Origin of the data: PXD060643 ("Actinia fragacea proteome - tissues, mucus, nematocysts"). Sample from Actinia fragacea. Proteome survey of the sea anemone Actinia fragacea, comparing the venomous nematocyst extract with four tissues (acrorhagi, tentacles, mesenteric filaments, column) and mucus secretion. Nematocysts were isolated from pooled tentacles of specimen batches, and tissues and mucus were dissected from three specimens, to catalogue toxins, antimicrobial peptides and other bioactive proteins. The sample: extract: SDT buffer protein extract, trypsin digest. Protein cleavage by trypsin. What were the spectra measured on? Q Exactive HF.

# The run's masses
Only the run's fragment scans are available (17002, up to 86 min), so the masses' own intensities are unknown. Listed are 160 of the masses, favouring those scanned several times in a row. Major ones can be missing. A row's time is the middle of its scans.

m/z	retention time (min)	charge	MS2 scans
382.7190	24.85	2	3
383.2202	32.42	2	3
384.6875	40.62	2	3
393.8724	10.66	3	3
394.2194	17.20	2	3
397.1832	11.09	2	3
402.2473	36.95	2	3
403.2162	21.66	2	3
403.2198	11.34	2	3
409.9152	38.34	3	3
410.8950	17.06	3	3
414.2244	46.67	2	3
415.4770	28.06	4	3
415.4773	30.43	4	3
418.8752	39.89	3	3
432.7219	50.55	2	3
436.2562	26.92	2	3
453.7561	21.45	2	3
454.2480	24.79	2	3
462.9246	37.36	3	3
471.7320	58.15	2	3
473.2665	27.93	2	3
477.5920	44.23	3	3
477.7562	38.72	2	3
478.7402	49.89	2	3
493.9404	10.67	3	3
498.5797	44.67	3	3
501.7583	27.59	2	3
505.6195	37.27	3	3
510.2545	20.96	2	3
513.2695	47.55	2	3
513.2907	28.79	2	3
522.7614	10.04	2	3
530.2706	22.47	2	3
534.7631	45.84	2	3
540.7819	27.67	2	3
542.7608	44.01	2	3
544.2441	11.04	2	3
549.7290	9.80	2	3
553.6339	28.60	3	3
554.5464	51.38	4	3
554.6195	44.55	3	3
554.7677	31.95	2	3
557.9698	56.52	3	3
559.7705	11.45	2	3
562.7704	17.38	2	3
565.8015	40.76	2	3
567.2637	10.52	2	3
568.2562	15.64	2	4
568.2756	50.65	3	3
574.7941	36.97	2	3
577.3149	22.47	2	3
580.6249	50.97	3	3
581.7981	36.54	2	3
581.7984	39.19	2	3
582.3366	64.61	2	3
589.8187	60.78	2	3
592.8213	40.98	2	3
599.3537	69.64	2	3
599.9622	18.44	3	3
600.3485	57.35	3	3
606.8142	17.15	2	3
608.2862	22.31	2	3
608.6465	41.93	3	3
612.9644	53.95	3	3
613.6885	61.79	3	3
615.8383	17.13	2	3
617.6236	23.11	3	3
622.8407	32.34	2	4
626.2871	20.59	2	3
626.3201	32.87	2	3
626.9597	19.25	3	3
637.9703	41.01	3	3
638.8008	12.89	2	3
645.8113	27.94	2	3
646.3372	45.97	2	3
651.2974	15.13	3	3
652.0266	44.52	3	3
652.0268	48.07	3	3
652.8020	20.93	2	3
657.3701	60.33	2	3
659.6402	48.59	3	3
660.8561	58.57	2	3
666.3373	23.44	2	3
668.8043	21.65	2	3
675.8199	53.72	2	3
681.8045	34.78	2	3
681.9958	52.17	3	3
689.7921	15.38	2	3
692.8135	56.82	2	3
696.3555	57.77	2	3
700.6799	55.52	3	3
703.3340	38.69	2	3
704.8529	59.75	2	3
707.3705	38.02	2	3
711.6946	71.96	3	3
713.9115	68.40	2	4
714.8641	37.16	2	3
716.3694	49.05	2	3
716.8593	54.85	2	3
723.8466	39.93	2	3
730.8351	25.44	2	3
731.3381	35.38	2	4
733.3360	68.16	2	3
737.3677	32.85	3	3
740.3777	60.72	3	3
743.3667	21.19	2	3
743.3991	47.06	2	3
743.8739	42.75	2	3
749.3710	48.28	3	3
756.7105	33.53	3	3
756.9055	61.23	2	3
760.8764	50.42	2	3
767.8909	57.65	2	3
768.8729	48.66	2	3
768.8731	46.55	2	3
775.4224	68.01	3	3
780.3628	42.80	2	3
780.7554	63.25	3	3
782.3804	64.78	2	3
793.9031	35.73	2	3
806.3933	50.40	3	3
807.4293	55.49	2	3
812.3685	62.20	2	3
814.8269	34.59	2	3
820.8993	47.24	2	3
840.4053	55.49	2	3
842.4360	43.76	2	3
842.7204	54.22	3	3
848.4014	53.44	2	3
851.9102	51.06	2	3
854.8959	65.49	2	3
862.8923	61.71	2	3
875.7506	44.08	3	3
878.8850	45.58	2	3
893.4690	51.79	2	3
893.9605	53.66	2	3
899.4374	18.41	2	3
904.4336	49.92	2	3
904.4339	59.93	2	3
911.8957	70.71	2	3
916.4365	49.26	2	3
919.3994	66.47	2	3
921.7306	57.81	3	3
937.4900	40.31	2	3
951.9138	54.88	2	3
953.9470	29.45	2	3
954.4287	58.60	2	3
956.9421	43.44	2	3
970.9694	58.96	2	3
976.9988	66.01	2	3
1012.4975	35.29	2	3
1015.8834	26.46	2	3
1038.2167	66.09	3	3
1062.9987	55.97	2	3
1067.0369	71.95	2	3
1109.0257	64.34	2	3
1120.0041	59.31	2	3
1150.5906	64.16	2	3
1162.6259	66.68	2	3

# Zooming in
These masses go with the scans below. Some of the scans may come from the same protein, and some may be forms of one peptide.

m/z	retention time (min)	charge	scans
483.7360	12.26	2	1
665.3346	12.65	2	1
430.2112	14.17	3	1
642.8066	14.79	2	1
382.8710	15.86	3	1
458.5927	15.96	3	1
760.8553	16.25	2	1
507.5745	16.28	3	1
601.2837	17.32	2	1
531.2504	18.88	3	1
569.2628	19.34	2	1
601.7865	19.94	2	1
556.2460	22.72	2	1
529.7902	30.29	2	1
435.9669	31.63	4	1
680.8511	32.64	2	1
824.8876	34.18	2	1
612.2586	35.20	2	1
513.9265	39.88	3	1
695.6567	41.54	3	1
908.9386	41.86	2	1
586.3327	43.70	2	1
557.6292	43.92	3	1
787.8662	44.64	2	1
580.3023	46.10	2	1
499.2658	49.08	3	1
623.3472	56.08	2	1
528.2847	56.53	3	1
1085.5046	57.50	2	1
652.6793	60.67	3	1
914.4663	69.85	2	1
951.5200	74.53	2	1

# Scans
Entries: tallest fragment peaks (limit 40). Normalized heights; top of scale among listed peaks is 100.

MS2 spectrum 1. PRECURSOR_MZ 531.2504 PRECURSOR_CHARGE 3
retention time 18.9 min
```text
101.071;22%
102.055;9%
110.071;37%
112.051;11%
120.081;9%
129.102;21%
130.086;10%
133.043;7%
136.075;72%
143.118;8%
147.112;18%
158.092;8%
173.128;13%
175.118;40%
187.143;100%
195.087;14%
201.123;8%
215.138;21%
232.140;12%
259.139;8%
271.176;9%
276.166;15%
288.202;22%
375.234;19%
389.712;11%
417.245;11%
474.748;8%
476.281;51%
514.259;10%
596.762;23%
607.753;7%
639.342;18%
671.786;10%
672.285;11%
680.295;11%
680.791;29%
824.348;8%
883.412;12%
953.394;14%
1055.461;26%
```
Peak identities:
175.118 → y1 +R
276.166 → y2 +T
375.234 → y3 +V
476.281 → y4 +T
639.342 → y5 +Y
883.412 → y7 +DE
1055.461 → y9 +GD
596.762 → y10++ +H
215.138 → b2 +TL
824.348 → b8
953.394 → b9 +E
158.092 → y1-NH3
259.139 → y2-NH3
680.295 → y12-H2O++
680.791 → y12-NH3++
187.143 → a2
173.128 → TV-CO internal
195.087 → GH internal
201.123 → TV internal
101.071 → imm Q
102.055 → imm E
110.071 → imm H
136.075 → imm Y
Peptide: TLQGHGDDEYTVTR (prob. 0.99)
From: Major antigen-like (LOC116302483, A0A6P8IMP2, Actinia tenebrosa)

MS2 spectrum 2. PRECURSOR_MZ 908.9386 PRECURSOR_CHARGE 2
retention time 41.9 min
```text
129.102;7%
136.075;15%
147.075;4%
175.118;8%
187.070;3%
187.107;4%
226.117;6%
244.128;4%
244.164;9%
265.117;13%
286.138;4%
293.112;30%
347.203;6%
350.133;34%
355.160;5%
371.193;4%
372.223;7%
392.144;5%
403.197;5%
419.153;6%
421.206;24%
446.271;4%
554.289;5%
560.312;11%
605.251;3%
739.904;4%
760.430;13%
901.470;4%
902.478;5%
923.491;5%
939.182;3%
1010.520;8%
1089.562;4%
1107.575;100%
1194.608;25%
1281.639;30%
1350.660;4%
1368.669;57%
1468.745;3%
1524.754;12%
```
Peak identities:
175.118 → y1 +R
347.203 → y3 +AT
446.271 → y4 +V
560.312 → y5 +N
760.430 → y7 +SI
923.491 → y8 +Y
1010.520 → y9 +S
1107.575 → y10 +P
554.289 → y10++
1194.608 → y11 +S
1281.639 → y12 +S
1368.669 → y13 +S
1524.754 → y15 +GV
293.112 → b2 +YE
350.133 → b3 +G
1089.562 → y10-H2O
1350.660 → y13-H2O
605.251 → b6-H2O
265.117 → a2
187.070 → EG internal
187.107 → VS internal
226.117 → GVS-H2O internal
244.128 → GVS internal
286.138 → EGV internal
136.075 → imm Y
Peptide: YEGVSSSPSYSINVATR (prob. 0.99)
From: Mucin-like protein (LOC116296400, A0A6P8HV41, Actinia tenebrosa)

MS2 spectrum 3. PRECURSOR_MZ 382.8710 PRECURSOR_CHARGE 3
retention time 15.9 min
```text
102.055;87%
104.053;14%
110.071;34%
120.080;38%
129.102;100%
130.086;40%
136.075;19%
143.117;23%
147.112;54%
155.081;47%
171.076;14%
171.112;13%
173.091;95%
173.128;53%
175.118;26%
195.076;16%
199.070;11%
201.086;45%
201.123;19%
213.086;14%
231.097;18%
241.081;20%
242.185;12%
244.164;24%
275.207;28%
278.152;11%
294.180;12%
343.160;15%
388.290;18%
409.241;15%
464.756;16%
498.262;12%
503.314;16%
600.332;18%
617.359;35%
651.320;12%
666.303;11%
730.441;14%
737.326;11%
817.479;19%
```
Peak identities:
147.112 → y1 +K
275.207 → y2 +K
388.290 → y3 +L
503.314 → y4 +D
617.359 → y5 +N
730.441 → y6 +L
817.479 → y7 +S
409.241 → y7++
201.086 → b2 +AE
129.102 → y1-H2O
130.086 → y1-NH3
600.332 → y5-NH3
464.756 → y8-H2O++
173.091 → a2
343.160 → LND internal
102.055 → imm E
Peptide: AEESLNDLKK (prob. 0.99)
From: Major antigen-like (LOC116302483, A0A6P8IMP2, Actinia tenebrosa)

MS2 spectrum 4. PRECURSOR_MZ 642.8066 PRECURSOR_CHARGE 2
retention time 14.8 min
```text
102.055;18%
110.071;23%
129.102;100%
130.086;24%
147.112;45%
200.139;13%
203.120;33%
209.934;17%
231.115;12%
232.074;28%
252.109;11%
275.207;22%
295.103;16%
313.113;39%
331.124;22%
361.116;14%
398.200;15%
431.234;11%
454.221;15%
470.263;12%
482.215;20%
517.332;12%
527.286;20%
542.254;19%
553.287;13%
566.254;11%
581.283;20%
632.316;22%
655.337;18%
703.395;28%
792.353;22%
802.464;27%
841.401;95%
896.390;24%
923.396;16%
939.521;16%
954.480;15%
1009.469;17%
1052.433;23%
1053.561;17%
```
Peak identities:
147.112 → y1 +K
542.254 → y4 +HEE
655.337 → y5 +L
841.401 → y7 +GE
954.480 → y8 +I
331.124 → b3 +ESN
129.102 → y1-H2O
130.086 → y1-NH3
313.113 → b3-H2O
102.055 → a1
110.071 → imm H
Peptide: ESNIGELHEEK (prob. 0.99)
From: Major antigen-like (LOC116302483, A0A6P8IMP2, Actinia tenebrosa)
Further peaks fit a co-eluting peptide: AC(+57.02)EMC(+57.02)GPETTK, 2+, precursor 642.26. Ions: b2 232.074, b3 361.116, y7 792.353, y8 923.396, y9 1052.433

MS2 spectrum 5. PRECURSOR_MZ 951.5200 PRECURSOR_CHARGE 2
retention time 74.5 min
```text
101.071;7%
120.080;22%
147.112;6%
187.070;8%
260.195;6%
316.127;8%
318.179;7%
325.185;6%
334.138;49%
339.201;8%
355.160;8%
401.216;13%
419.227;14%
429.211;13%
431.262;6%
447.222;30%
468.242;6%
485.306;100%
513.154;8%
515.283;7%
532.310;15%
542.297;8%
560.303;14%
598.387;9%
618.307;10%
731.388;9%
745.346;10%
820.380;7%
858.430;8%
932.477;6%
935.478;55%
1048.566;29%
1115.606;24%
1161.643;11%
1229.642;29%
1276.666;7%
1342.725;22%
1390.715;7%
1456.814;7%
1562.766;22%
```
Peak identities: none made
Peptide: unassigned

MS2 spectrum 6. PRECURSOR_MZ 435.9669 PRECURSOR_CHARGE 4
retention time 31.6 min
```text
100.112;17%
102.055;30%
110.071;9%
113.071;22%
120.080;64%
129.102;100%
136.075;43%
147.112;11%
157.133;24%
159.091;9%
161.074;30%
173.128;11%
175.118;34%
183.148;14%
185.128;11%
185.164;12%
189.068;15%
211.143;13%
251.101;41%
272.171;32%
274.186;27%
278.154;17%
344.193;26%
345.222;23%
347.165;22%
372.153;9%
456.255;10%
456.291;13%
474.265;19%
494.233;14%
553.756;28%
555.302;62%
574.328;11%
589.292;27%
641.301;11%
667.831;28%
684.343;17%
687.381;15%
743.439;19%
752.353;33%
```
Peak identities:
175.118 → y1 +R
274.186 → y2 +V
345.222 → y3 +A
474.265 → y4 +E
589.292 → y5 +D
752.353 → y6 +Y
667.831 → y11++
456.255 → y4-H2O
553.756 → y9-H2O++
251.101 → a2
102.055 → imm E
136.075 → imm Y
Peptide: DYKPLEDKYDEAVR (prob. 0.99)
From: Major antigen-like (LOC116302483, A0A6P8IMP2, Actinia tenebrosa)

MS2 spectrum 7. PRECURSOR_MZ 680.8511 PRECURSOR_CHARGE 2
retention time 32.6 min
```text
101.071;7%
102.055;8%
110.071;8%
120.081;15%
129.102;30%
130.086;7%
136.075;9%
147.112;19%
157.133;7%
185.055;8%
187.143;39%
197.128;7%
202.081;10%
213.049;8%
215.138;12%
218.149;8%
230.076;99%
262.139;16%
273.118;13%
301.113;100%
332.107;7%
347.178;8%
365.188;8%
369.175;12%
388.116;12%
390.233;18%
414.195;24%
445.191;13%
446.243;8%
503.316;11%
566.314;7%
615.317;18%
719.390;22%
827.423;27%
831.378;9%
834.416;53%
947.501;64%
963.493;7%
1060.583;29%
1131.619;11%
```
Peak identities:
147.112 → y1 +K
262.139 → y2 +D
390.233 → y3 +K
503.316 → y4 +I
719.390 → y6 +SE
834.416 → y7 +D
947.501 → y8 +L
1060.583 → y9 +L
1131.619 → y10 +A
566.314 → y10++
230.076 → b2 +DN
301.113 → b3 +A
414.195 → b4 +L
129.102 → y1-H2O
130.086 → y1-NH3
213.049 → b2-NH3
202.081 → a2
273.118 → a3
332.107 → DSE internal
445.191 → LDSE internal
102.055 → imm E
Peptide: DNALLDSEIKDK (prob. 0.99)
From: Major antigen-like (LOC116302483, A0A6P8IMP2, Actinia tenebrosa)

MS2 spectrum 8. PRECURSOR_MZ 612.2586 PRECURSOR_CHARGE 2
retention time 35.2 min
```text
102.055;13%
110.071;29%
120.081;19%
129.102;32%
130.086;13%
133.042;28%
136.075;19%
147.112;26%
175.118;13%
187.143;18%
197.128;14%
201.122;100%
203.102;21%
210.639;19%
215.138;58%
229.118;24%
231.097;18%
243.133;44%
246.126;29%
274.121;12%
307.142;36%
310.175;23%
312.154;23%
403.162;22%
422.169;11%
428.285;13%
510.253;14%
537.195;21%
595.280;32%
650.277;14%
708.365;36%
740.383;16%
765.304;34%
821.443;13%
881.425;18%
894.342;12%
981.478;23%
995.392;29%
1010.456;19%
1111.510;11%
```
Peak identities:
147.112 → y1 +K
307.142 → y2 +C(+57.02)
422.169 → y3 +D
537.195 → y4 +D
650.277 → y5 +I
765.304 → y6 +D
894.342 → y7 +E
995.392 → y8 +T
229.118 → b2 +DL
129.102 → y1-H2O
130.086 → y1-NH3
312.154 → b3-H2O
201.122 → a2
102.055 → imm E
133.042 → imm C(cam)
Peptide: DLTEDIDDC(+57.02)K (prob. 0.99)
From: Major antigen-like (LOC116302483, A0A6P8IMP2, Actinia tenebrosa)

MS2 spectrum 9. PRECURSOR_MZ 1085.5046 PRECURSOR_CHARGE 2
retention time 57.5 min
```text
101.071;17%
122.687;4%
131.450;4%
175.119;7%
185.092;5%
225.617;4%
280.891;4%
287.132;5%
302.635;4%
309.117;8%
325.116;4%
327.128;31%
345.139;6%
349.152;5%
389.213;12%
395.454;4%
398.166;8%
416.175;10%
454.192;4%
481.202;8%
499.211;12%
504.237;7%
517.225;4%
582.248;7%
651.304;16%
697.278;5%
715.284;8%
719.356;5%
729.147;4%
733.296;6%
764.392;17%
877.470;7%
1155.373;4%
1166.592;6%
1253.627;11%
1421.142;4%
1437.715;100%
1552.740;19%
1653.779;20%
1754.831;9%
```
Peak identities:
175.119 → y1 +R
389.213 → y3 +VD
504.237 → y4 +D
651.304 → y5 +F
764.392 → y6 +I
877.470 → y7 +L
1166.592 → y10 +STT
1253.627 → y11 +S
1437.715 → y13 +PS
719.356 → y13++
1552.740 → y14 +D
1653.779 → y15 +T
1754.831 → y16 +T
345.139 → b3 +ESQ
416.175 → b4 +A
517.225 → b5 +T
733.296 → b7 +TD
327.128 → b3-H2O
398.166 → b4-H2O
499.211 → b5-H2O
715.284 → b7-H2O
185.092 → PS internal
287.132 → SQA internal
101.071 → imm Q
Peptide: ESQATTDPSSSTTLIFDVDR (prob. 0.90)
From: Major antigen-like (LOC116302483, A0A6P8IMP2, Actinia tenebrosa)

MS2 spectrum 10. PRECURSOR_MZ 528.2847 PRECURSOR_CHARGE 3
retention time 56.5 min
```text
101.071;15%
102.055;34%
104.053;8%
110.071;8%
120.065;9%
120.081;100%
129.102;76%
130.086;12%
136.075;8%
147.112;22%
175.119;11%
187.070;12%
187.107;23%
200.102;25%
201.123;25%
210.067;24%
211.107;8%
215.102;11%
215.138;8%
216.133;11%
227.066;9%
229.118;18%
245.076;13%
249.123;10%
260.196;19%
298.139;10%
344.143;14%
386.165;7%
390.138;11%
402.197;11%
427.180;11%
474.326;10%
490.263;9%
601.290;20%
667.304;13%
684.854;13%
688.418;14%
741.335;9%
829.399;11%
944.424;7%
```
Peak identities: none made
Peptide: unassigned

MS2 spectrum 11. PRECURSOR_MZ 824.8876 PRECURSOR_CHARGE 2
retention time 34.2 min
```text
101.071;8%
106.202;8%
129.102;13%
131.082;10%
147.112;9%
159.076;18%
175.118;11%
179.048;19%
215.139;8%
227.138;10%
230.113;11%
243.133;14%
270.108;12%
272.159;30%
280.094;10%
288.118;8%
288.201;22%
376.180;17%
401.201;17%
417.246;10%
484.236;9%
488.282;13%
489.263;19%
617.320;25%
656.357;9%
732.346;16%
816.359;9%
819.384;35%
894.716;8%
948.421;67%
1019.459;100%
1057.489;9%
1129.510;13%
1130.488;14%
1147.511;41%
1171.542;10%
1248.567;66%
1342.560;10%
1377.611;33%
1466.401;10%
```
Peak identities:
175.118 → y1 +R
288.201 → y2 +I
417.246 → y3 +E
488.282 → y4 +A
617.320 → y5 +E
732.346 → y6 +D
819.384 → y7 +S
948.421 → y8 +E
1019.459 → y9 +A
1147.511 → y10 +Q
1248.567 → y11 +T
1377.611 → y12 +E
159.076 → b2 +SA
272.159 → b3 +I
401.201 → b4 +E
1129.510 → y10-H2O
1130.488 → y10-NH3
484.236 → b5-H2O
131.082 → a2
816.359 → precursor-NH3++
215.139 → IE-CO internal
230.113 → TQ internal
243.133 → IE internal
270.108 → AES-H2O internal
288.118 → AES internal
101.071 → imm Q
Peptide: SAIETQAESDEAEIR (prob. 0.99)
From: Major antigen-like (LOC116302483, A0A6P8IMP2, Actinia tenebrosa)

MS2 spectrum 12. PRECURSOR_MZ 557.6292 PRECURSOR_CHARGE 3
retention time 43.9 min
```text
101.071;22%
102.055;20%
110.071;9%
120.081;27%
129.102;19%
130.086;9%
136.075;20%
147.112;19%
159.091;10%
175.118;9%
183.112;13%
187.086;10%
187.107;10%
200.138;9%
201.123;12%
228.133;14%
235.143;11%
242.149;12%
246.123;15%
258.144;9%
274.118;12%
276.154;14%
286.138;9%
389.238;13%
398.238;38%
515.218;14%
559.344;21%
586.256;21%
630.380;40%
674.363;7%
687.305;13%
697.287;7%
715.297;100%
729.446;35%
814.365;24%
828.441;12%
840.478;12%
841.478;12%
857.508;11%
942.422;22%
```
Peak identities:
147.112 → y1 +K
276.154 → y2 +E
389.238 → y3 +L
559.344 → y5 +GL
630.380 → y6 +A
729.446 → y7 +V
857.508 → y8 +Q
515.218 → b4
586.256 → b5 +A
715.297 → b6 +E
814.365 → b7 +V
942.422 → b8 +Q
129.102 → y1-H2O
130.086 → y1-NH3
258.144 → y2-H2O
840.478 → y8-NH3
697.287 → b6-H2O
102.055 → a1
687.305 → a6
200.138 → VQ-CO internal
228.133 → VQ internal
242.149 → AGL internal
398.238 → VQVA internal
101.071 → imm Q
841.478 → y8-NH3 iso1
Peptide: ERNDAEVQVAGLLEK (prob. 0.99)
From: Major antigen-like (LOC116302483, A0A6P8IMP2, Actinia tenebrosa)

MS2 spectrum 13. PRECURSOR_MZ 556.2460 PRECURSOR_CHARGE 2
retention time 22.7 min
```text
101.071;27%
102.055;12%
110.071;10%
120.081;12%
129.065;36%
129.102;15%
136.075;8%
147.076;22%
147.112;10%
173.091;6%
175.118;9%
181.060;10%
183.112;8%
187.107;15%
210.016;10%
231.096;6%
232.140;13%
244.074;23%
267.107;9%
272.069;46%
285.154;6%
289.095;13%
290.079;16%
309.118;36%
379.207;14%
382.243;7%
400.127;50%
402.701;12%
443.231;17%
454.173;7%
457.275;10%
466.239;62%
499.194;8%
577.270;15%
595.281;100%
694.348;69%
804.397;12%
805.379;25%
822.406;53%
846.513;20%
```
Peak identities:
175.118 → y1 +R
232.140 → y2 +G
379.207 → y3 +F
466.239 → y4 +S
595.281 → y5 +E
694.348 → y6 +V
822.406 → y7 +Q
290.079 → b2 +EC(+57.02)
577.270 → y5-H2O
804.397 → y7-H2O
805.379 → y7-NH3
402.701 → y7-H2O++
272.069 → b2-H2O
400.127 → b3-H2O
499.194 → b4-H2O
102.055 → a1
289.095 → C(+57.02)Q internal
101.071 → imm Q
120.081 → imm F
Peptide: EC(+57.02)QVESFGR (prob. 0.99)
From: Major antigen-like (LOC116302483, A0A6P8IMP2, Actinia tenebrosa)

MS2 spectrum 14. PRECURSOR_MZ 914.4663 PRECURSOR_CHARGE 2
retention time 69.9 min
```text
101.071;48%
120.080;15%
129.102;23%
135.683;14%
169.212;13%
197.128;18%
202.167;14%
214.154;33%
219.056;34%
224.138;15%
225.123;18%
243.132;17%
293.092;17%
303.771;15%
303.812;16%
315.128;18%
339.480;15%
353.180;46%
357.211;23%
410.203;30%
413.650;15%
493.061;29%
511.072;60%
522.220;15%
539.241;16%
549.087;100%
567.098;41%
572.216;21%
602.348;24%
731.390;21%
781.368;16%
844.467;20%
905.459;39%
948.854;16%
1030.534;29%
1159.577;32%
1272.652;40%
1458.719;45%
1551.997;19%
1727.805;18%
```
Peak identities:
602.348 → y5
731.390 → y6 +E
844.467 → y7 +L
1030.534 → y9 +DA
1159.577 → y10 +E
1272.652 → y11 +L
1458.719 → y13 +GE
129.102 → y1-H2O
357.211 → y3-NH3
224.138 → b2-H2O
225.123 → b2-NH3
353.180 → b3-NH3
410.203 → b4-NH3
539.241 → b5-NH3
781.368 → b7-NH3
101.071 → a1
214.154 → a2
905.459 → precursor-H2O++
243.132 → EL internal
315.128 → QGE internal
Peptide: QLQGELEDALEDIQVK (prob. 0.90)
From: Major antigen-like (LOC116302483, A0A6P8IMP2, Actinia tenebrosa)

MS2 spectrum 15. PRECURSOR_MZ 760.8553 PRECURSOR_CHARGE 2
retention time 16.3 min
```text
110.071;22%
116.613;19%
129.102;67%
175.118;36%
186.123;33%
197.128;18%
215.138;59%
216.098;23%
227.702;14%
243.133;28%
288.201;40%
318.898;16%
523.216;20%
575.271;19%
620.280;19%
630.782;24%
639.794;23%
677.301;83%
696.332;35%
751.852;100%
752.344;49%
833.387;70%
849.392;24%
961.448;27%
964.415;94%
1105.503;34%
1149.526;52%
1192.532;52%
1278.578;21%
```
Peak identities:
175.118 → y1 +R
288.201 → y2 +I
849.392 → y7
964.415 → y8 +D
1149.526 → y10 +GK
575.271 → y10++
1278.578 → y11 +E
639.794 → y11++
696.332 → y12++ +L
243.133 → b2 +EL
630.782 → y11-H2O++
215.138 → a2
751.852 → precursor-H2O++
752.344 → precursor-NH3++
186.123 → GK internal
Peptide: ELEGKDEDSTEIR (prob. 0.99)
From: Major antigen-like (LOC116302483, A0A6P8IMP2, Actinia tenebrosa)

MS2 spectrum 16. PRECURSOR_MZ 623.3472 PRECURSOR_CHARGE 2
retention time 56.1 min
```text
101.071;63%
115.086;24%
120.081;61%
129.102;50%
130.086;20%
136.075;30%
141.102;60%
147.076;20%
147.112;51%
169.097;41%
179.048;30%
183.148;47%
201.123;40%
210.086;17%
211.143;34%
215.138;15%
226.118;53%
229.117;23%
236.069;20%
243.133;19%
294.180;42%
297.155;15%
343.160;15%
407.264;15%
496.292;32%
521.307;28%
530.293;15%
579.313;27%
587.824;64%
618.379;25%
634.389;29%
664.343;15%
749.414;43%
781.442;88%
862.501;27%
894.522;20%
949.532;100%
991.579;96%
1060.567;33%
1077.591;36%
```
Peak identities:
147.112 → y1 +K
294.180 → y2 +F
407.264 → y3 +I
521.307 → y4 +N
634.389 → y5 +I
749.414 → y6 +D
862.501 → y7 +I
949.532 → y8 +S
1077.591 → y9 +Q
587.824 → y10++ +P
169.097 → b2 +AP
297.155 → b3 +Q
129.102 → y1-H2O
130.086 → y1-NH3
1060.567 → y9-NH3
530.293 → y9-H2O++
579.313 → y10-NH3++
141.102 → a2
201.123 → SI internal
226.118 → PQ internal
229.117 → ID internal
343.160 → DIN internal
101.071 → imm Q
120.081 → imm F
Peptide: APQSIDINIFK (prob. 0.99)
From: Major antigen-like (LOC116302483, A0A6P8IMP2, Actinia tenebrosa)

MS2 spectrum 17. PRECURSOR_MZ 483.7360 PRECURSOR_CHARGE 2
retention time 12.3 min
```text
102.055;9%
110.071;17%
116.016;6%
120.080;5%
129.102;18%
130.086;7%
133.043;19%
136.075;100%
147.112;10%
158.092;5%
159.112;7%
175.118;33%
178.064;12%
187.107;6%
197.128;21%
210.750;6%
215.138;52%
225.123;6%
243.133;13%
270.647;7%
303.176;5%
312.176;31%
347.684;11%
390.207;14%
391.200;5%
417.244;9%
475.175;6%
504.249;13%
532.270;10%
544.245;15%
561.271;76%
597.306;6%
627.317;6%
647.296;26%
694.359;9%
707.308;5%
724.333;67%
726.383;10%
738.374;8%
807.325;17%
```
Peak identities:
175.118 → y1 +R
303.176 → y2 +Q
390.207 → y3 +S
504.249 → y4 +N
561.271 → y5 +G
724.333 → y6 +Y
243.133 → b2 +EL
158.092 → y1-NH3
544.245 → y5-NH3
707.308 → y6-NH3
225.123 → b2-H2O
102.055 → a1
215.138 → a2
136.075 → imm Y
Peptide: ELYGNSQR (prob. 0.99)
From: Major antigen-like (LOC116302483, A0A6P8IMP2, Actinia tenebrosa)

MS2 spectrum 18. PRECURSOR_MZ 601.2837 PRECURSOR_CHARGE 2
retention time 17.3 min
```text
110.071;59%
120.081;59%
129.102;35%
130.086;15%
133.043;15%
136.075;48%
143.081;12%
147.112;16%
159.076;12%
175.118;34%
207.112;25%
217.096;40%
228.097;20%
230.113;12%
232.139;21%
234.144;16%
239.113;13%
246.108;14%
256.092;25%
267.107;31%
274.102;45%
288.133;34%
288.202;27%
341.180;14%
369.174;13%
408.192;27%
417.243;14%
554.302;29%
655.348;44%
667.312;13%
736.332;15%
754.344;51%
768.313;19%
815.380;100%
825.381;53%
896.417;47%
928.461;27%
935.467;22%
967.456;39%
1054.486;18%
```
Peak identities:
147.112 → y1 +K
234.144 → y2 +S
935.467 → y9
267.107 → b2 +HE
768.313 → b7
129.102 → y1-H2O
130.086 → y1-NH3
239.113 → a2
110.071 → imm H
Peptide: HEGSLEDLSSK (prob. 0.65)
From: Major antigen-like (LOC116302483, A0A6P8IMP2, Actinia tenebrosa), if the peptide is right

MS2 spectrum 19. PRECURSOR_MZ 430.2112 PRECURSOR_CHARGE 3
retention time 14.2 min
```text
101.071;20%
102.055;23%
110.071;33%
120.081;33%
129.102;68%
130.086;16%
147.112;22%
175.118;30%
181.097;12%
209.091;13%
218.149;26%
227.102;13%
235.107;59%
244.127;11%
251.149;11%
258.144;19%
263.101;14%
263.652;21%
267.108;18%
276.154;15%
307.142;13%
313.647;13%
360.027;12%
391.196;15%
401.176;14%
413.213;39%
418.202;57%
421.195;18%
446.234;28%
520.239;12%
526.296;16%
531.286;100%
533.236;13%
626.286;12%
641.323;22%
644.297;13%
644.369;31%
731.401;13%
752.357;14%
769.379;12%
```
Peak identities:
147.112 → y1 +K
276.154 → y2 +E
413.213 → y3 +H
526.296 → y4 +L
263.652 → y4++
641.323 → y5 +D
769.379 → y6 +Q
244.127 → b2 +KD
391.196 → b3 +F
520.239 → b4 +E
129.102 → y1-H2O
130.086 → y1-NH3
258.144 → y2-H2O
752.357 → y6-NH3
227.102 → b2-NH3
101.071 → imm Q
102.055 → imm E
110.071 → imm H
120.081 → imm F
Peptide: KDFEQDLHEK (prob. 0.99)
From: Major antigen-like (LOC116302483, A0A6P8IMP2, Actinia tenebrosa)

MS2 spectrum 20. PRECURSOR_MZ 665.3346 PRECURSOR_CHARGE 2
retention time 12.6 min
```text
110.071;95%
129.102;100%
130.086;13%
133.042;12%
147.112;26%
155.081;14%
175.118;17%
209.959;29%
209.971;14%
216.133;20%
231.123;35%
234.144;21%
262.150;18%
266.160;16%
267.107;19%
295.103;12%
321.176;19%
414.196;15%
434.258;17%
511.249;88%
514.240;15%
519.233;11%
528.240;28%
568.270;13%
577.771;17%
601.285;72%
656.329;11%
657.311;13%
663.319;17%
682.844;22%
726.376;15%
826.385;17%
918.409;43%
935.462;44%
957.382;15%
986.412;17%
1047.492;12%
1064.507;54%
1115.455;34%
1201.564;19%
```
Peak identities:
147.112 → y1 +K
234.144 → y2 +S
321.176 → y3 +S
434.258 → y4 +L
935.462 → y9
1064.507 → y10 +E
1201.564 → y11 +H
601.285 → y11++
266.160 → b2 +KH
129.102 → y1-H2O
130.086 → y1-NH3
216.133 → y2-H2O
656.329 → precursor-H2O++
267.107 → HE internal
110.071 → imm H
Peptide: KHEGSLEDLSSK (prob. 0.99)
From: Major antigen-like (LOC116302483, A0A6P8IMP2, Actinia tenebrosa)

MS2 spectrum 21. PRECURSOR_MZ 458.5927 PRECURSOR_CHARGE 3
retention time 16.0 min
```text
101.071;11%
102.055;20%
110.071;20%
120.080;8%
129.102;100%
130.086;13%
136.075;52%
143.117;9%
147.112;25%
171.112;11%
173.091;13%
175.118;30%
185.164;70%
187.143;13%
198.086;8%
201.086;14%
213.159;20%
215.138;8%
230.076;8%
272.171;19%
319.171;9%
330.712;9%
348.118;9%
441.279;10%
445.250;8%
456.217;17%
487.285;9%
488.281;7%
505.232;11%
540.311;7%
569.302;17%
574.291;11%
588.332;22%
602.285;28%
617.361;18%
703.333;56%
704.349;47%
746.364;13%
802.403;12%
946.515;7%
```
Peak identities:
147.112 → y1 +K
617.361 → y5
946.515 → y8 +ESL
129.102 → y1-H2O
130.086 → y1-NH3
102.055 → imm E
Peptide: VKAEESLNDLKK (prob. 0.90)
From: Major antigen-like (LOC116302483, A0A6P8IMP2, Actinia tenebrosa)

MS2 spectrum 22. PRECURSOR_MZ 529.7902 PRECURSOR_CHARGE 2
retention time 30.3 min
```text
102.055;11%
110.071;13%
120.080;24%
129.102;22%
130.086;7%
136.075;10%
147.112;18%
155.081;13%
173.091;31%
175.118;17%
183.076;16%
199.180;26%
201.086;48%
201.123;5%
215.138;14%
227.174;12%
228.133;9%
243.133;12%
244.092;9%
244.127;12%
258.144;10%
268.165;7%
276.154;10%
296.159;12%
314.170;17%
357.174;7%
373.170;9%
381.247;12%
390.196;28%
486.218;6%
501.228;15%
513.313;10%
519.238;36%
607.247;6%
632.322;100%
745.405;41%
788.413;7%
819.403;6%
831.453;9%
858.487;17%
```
Peak identities:
147.112 → y1 +K
276.154 → y2 +E
390.196 → y3 +N
519.238 → y4 +E
632.322 → y5 +L
745.405 → y6 +I
858.487 → y7 +L
201.086 → b2 +EA
314.170 → b3 +L
129.102 → y1-H2O
130.086 → y1-NH3
258.144 → y2-H2O
373.170 → y3-NH3
501.228 → y4-H2O
183.076 → b2-H2O
296.159 → b3-H2O
102.055 → a1
173.091 → a2
199.180 → LI-CO internal
215.138 → LE-CO internal
227.174 → LI internal
243.133 → LE internal
244.092 → EN internal
357.174 → LEN internal
486.218 → LENE internal
Peptide: EALILENEK (prob. 0.99)
From: Major antigen-like (LOC116302483, A0A6P8IMP2, Actinia tenebrosa)

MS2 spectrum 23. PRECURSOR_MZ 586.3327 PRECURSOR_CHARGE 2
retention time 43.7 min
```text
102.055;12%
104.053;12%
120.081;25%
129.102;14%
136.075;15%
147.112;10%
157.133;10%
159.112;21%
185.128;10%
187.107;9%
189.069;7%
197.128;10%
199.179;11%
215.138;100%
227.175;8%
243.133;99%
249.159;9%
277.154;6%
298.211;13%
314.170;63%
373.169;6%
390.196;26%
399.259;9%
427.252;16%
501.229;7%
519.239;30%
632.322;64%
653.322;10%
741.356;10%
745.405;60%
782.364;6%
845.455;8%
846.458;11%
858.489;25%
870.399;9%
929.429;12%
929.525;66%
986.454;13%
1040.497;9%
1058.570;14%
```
Against scan 22, this peptide measures about 113.09 Da heavier. The peaks in common include that scan's y1, y3, y4, y5, y6 and y7. Shifted by that mass: that scan's b2 to 314.170 (b3 here), b3 to 427.252 (b4 here).
Peak identities:
147.112 → y1 +K
390.196 → y3 +NE
519.239 → y4 +E
632.322 → y5 +L
745.405 → y6 +I
858.489 → y7 +L
929.525 → y8 +A
1058.570 → y9 +E
243.133 → b2 +LE
314.170 → b3 +A
427.252 → b4 +L
129.102 → y1-H2O
373.169 → y3-NH3
501.229 → y4-H2O
215.138 → a2
399.259 → a4
157.133 → AL-CO internal
185.128 → AL internal
199.179 → LI-CO internal
227.175 → LI internal
298.211 → ALI internal
102.055 → imm E
Peptide: LEALILENEK (prob. 0.99)
From: Major antigen-like (LOC116302483, A0A6P8IMP2, Actinia tenebrosa)

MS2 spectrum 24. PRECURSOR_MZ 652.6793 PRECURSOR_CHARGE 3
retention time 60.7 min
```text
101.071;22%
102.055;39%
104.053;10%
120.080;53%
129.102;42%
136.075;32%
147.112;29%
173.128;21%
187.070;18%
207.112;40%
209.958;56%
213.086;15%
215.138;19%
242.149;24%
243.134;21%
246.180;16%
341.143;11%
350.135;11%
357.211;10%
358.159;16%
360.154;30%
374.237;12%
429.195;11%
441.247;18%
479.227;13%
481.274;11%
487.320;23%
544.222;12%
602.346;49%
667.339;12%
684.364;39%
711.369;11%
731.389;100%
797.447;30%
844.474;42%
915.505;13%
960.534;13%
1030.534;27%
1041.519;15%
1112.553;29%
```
Against scan 14, the neutral mass is about 128.10 Da heavier. Recurring here: that scan's y5, y6, y7 and y9.
Peak identities:
147.112 → y1 +K
246.180 → y2 +V
374.237 → y3 +Q
487.320 → y4 +I
602.346 → y5 +D
731.389 → y6 +E
844.474 → y7 +L
915.505 → y8 +A
1030.534 → y9 +D
684.364 → b6
797.447 → b7 +L
1041.519 → b9 +ED
1112.553 → b10 +A
129.102 → y1-H2O
357.211 → y3-NH3
120.080 → b2-H2O++
481.274 → b4-NH3
667.339 → b6-NH3
187.070 → GE internal
215.138 → EL-CO internal
242.149 → QL internal
243.134 → EL internal
358.159 → LED internal
429.195 → GELE internal
101.071 → imm Q
102.055 → imm E
Peptide: KQLQGELEDALEDIQVK (prob. 0.99)
From: Major antigen-like (LOC116302483, A0A6P8IMP2, Actinia tenebrosa)

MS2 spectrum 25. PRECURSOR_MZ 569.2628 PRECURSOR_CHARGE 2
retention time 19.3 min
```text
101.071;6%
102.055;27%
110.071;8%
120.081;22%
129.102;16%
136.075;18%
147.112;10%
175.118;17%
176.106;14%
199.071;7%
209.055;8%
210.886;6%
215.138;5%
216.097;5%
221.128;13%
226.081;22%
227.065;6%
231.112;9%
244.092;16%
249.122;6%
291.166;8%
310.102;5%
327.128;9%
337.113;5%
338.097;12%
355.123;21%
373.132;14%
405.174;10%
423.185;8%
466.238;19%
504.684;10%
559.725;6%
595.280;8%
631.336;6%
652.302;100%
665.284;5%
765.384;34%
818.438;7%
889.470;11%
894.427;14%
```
Peak identities:
175.118 → y1 +R
466.238 → y3 +YQ
595.280 → y4 +E
652.302 → y5 +G
765.384 → y6 +I
894.427 → y7 +E
244.092 → b2 +EN
373.132 → b3 +E
226.081 → b2-H2O
227.065 → b2-NH3
355.123 → b3-H2O
102.055 → a1
216.097 → a2
101.071 → imm Q
136.075 → imm Y
Peptide: ENEIGEYQR (prob. 0.99)
From: Major antigen-like (LOC116302483, A0A6P8IMP2, Actinia tenebrosa)

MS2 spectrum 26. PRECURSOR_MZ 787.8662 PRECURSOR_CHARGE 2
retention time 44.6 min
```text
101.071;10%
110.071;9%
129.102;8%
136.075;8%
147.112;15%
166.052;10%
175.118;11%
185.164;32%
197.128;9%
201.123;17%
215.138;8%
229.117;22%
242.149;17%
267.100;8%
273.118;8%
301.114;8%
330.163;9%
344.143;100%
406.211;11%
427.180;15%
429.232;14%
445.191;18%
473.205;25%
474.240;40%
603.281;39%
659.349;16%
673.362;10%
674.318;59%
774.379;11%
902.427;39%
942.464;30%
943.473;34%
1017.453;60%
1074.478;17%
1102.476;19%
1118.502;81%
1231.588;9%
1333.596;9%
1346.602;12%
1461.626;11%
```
Peak identities:
175.118 → y1 +R
474.240 → y4 +ANN
603.281 → y5 +E
674.318 → y6 +A
902.427 → y8 +DL
1017.453 → y9 +D
1118.502 → y10 +T
1231.588 → y11 +L
1346.602 → y12 +D
1461.626 → y13 +D
229.117 → b2 +ID
344.143 → b3 +D
201.123 → a2
197.128 → LT-H2O internal
215.138 → LT internal
330.163 → DLT internal
445.191 → DDLT internal
Peptide: IDDLTDDLAEANNR (prob. 0.99)
From: Major antigen-like (LOC116302483, A0A6P8IMP2, Actinia tenebrosa)

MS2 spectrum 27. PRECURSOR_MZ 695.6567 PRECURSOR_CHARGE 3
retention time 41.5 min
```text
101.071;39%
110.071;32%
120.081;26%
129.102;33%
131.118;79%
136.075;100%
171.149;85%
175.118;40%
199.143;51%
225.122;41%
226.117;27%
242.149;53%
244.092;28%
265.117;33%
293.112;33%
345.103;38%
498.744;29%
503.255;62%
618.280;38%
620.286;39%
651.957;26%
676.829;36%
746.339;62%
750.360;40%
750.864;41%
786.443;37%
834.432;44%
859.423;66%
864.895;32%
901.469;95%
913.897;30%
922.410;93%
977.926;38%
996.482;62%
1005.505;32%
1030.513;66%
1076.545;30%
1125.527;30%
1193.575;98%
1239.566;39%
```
Peak identities:
175.118 → y1 +R
503.255 → y4 +AQE
618.280 → y5 +D
746.339 → y6 +Q
859.423 → y7 +L
996.482 → y8 +H
498.744 → y8++
1125.527 → y9 +E
1239.566 → y10 +N
620.286 → y10++
676.829 → y11++ +L
750.360 → y12++ +F
864.895 → y14++ +ND
922.410 → y15++ +D
242.149 → b2 +IQ
913.897 → y15-NH3++
977.926 → y16-NH3++
225.122 → b2-NH3
244.092 → QD internal
345.103 → DND internal
101.071 → imm Q
110.071 → imm H
120.081 → imm F
750.864 → y12++ iso1
Peptide: IQDNDFLNEHLQDAQER (prob. 0.99)
From: Major antigen-like (LOC116302483, A0A6P8IMP2, Actinia tenebrosa)

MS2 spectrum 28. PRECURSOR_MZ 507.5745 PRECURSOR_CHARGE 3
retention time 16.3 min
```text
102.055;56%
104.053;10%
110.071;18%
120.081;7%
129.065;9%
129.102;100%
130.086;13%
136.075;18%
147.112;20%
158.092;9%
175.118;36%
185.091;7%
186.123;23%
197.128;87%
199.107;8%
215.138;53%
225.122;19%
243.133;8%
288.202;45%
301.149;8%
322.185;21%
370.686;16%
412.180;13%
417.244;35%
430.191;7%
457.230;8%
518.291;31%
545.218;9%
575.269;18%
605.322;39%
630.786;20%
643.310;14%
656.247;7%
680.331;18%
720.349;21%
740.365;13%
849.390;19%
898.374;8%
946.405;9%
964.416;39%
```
Same neutral mass as scan 15, at another charge and at about the same time. The peaks in common include that scan's b2, y1, y2, y7, y8 and y10++.
Peak identities:
175.118 → y1 +R
288.202 → y2 +I
417.244 → y3 +E
518.291 → y4 +T
605.322 → y5 +S
720.349 → y6 +D
849.390 → y7 +E
964.416 → y8 +D
575.269 → y10++ +GK
243.133 → b2 +EL
158.092 → y1-NH3
946.405 → y8-H2O
630.786 → y11-H2O++
225.122 → b2-H2O
898.374 → b8-H2O
102.055 → a1
215.138 → a2
186.123 → GK internal
301.149 → GKD internal
430.191 → EGKD internal
Peptide: ELEGKDEDSTEIR (prob. 0.99)
From: Major antigen-like (LOC116302483, A0A6P8IMP2, Actinia tenebrosa)

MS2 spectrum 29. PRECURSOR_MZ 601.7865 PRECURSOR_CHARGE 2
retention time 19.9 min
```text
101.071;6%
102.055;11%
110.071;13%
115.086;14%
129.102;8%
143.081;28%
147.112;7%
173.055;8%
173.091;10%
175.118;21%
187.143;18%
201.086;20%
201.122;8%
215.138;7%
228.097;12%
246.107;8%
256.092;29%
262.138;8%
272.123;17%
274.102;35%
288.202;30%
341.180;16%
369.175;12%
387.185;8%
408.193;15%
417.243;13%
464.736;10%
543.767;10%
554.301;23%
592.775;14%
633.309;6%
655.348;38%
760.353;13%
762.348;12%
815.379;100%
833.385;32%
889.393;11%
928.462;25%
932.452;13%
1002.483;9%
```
Peak identities:
175.118 → y1 +R
288.202 → y2 +I
417.243 → y3 +E
760.353 → y6 +NDN
889.393 → y7 +E
1002.483 → y8 +L
201.086 → b2 +AE
173.091 → a2
592.775 → precursor-H2O++
102.055 → imm E
Peptide: AELENDNEIR (prob. 0.99)
From: Major antigen-like (LOC116302483, A0A6P8IMP2, Actinia tenebrosa)

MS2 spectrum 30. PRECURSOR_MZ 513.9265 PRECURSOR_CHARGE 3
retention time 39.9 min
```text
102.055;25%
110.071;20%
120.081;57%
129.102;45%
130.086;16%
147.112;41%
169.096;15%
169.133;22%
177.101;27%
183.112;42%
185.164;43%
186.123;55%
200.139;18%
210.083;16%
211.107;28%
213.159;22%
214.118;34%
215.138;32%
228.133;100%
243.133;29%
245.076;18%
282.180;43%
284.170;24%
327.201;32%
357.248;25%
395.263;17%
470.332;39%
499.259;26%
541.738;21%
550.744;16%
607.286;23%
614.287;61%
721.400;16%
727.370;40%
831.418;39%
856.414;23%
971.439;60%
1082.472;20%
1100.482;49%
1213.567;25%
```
Peak identities:
147.112 → y1 +K
284.170 → y2 +H
499.259 → y4 +NT
614.287 → y5 +D
727.370 → y6 +L
856.414 → y7 +E
971.439 → y8 +D
1100.482 → y9 +E
550.744 → y9++
1213.567 → y10 +L
607.286 → y10++
228.133 → b2 +LN
327.201 → b3 +V
129.102 → y1-H2O
130.086 → y1-NH3
1082.472 → y9-H2O
541.738 → y9-H2O++
211.107 → b2-NH3
200.139 → a2
185.164 → VL-CO internal
186.123 → NV-CO internal
213.159 → VL internal
214.118 → NV internal
215.138 → LE-CO internal
243.133 → LE internal
245.076 → ED internal
102.055 → imm E
110.071 → imm H
Peptide: LNVLEDELDNTHK (prob. 0.99)
From: Major antigen-like (LOC116302483, A0A6P8IMP2, Actinia tenebrosa)

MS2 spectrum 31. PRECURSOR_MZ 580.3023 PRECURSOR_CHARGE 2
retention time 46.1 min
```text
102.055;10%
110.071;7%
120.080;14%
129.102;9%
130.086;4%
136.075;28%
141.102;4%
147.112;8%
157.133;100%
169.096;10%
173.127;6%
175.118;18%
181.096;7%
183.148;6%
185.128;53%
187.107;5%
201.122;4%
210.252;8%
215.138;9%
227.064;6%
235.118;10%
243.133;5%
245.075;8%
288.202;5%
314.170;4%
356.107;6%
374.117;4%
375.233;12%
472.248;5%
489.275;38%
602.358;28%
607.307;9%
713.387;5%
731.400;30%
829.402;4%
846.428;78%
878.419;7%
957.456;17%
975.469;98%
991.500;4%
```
Peak identities:
175.118 → y1 +R
288.202 → y2 +L
375.233 → y3 +S
489.275 → y4 +N
602.358 → y5 +I
731.400 → y6 +E
846.428 → y7 +D
975.469 → y8 +E
185.128 → b2 +AL
314.170 → b3 +E
472.248 → y4-NH3
713.387 → y6-H2O
829.402 → y7-NH3
957.456 → y8-H2O
157.133 → a2
173.127 → SL-CO internal
201.122 → SL internal
215.138 → LE-CO internal
227.064 → ED-H2O internal
243.133 → LE internal
245.075 → ED internal
356.107 → EDE-H2O internal
374.117 → EDE internal
102.055 → imm E
Peptide: ALEDEINSLR (prob. 0.99)
From: Major antigen-like (LOC116302483, A0A6P8IMP2, Actinia tenebrosa)

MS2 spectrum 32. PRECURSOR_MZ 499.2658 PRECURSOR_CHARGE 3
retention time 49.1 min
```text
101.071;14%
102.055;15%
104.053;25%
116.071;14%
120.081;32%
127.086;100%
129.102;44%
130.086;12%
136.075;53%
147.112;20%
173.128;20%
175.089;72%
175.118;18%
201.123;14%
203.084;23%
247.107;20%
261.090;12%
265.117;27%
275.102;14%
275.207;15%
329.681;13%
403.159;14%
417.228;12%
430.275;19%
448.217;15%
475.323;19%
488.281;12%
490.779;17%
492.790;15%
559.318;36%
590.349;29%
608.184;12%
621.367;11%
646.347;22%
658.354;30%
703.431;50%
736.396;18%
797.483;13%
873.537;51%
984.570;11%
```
Peak identities:
147.112 → y1 +K
275.207 → y2 +K
475.323 → y4 +SL
590.349 → y5 +D
703.431 → y6 +I
873.537 → y8 +GI
203.084 → b2 +AM
129.102 → y1-H2O
130.086 → y1-NH3
984.570 → y9-NH3
492.790 → y9-NH3++
175.089 → a2
173.128 → SL-CO internal
201.123 → SL internal
261.090 → ME internal
101.071 → imm Q
102.055 → imm E
104.053 → imm M
136.075 → imm Y
Peptide: AMEYQGIIDSLKK (prob. 0.99)
From: Major antigen-like (LOC116302483, A0A6P8IMP2, Actinia tenebrosa)

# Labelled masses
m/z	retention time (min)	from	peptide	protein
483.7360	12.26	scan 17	ELYGNSQR	Major antigen-like (A0A6P8IMP2)
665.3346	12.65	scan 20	KHEGSLEDLSSK	Major antigen-like (A0A6P8IMP2)
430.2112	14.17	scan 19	KDFEQDLHEK	Major antigen-like (A0A6P8IMP2)
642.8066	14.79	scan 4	ESNIGELHEEK	Major antigen-like (A0A6P8IMP2)
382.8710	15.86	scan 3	AEESLNDLKK	Major antigen-like (A0A6P8IMP2)
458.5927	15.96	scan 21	VKAEESLNDLKK	Major antigen-like (A0A6P8IMP2)
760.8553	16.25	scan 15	ELEGKDEDSTEIR	Major antigen-like (A0A6P8IMP2)
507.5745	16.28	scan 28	ELEGKDEDSTEIR	Major antigen-like (A0A6P8IMP2)
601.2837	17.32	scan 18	HEGSLEDLSSK (uncertain)	Major antigen-like (A0A6P8IMP2), if the peptide is right
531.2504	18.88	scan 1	TLQGHGDDEYTVTR	Major antigen-like (A0A6P8IMP2)
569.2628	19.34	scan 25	ENEIGEYQR	Major antigen-like (A0A6P8IMP2)
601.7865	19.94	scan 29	AELENDNEIR	Major antigen-like (A0A6P8IMP2)
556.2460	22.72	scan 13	EC(+57.02)QVESFGR	Major antigen-like (A0A6P8IMP2)
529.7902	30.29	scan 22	EALILENEK	Major antigen-like (A0A6P8IMP2)
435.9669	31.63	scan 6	DYKPLEDKYDEAVR	Major antigen-like (A0A6P8IMP2)
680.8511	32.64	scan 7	DNALLDSEIKDK	Major antigen-like (A0A6P8IMP2)
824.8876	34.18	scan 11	SAIETQAESDEAEIR	Major antigen-like (A0A6P8IMP2)
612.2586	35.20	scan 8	DLTEDIDDC(+57.02)K	Major antigen-like (A0A6P8IMP2)
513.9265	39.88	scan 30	LNVLEDELDNTHK	Major antigen-like (A0A6P8IMP2)
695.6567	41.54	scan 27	IQDNDFLNEHLQDAQER	Major antigen-like (A0A6P8IMP2)
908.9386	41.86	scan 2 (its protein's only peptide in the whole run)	YEGVSSSPSYSINVATR	Mucin-like protein (A0A6P8HV41) (rests on one peptide)
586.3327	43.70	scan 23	LEALILENEK	Major antigen-like (A0A6P8IMP2)
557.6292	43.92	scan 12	ERNDAEVQVAGLLEK	Major antigen-like (A0A6P8IMP2)
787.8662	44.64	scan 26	IDDLTDDLAEANNR	Major antigen-like (A0A6P8IMP2)
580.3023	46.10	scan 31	ALEDEINSLR	Major antigen-like (A0A6P8IMP2)
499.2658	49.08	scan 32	AMEYQGIIDSLKK	Major antigen-like (A0A6P8IMP2)
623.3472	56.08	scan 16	APQSIDINIFK	Major antigen-like (A0A6P8IMP2)
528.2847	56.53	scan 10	unknown	-
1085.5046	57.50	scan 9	ESQATTDPSSSTTLIFDVDR	Major antigen-like (A0A6P8IMP2)
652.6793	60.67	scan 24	KQLQGELEDALEDIQVK	Major antigen-like (A0A6P8IMP2)
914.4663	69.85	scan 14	QLQGELEDALEDIQVK	Major antigen-like (A0A6P8IMP2)
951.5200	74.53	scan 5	unknown	-

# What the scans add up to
- Scans 1, 3, 4, 6, 7, 8, 9, 11, 12, 13, 14, 15, 16, 17, 19, 20, 21, 22, 23, 24, 25, 26, 27, 28, 29, 30, 31 and 32: 27 peptides of Major antigen-like (LOC116302483, A0A6P8IMP2, Actinia tenebrosa). These scans cover residues 180-193, 282-289, 522-530, 609-618, 686-698, 728-740, 758-767, 811-825, 841-851, 879-890, 900-912, 1008-1019, 1162-1171, 1317-1331, 1644-1657, 1688-1704, 1796-1812, 2096-2104, 2176-2189, 2439-2448, 2453-2464, 2775-2785, 2804-2813 and 2836-2855 of its 3012 residues. Scan 18 may belong here too.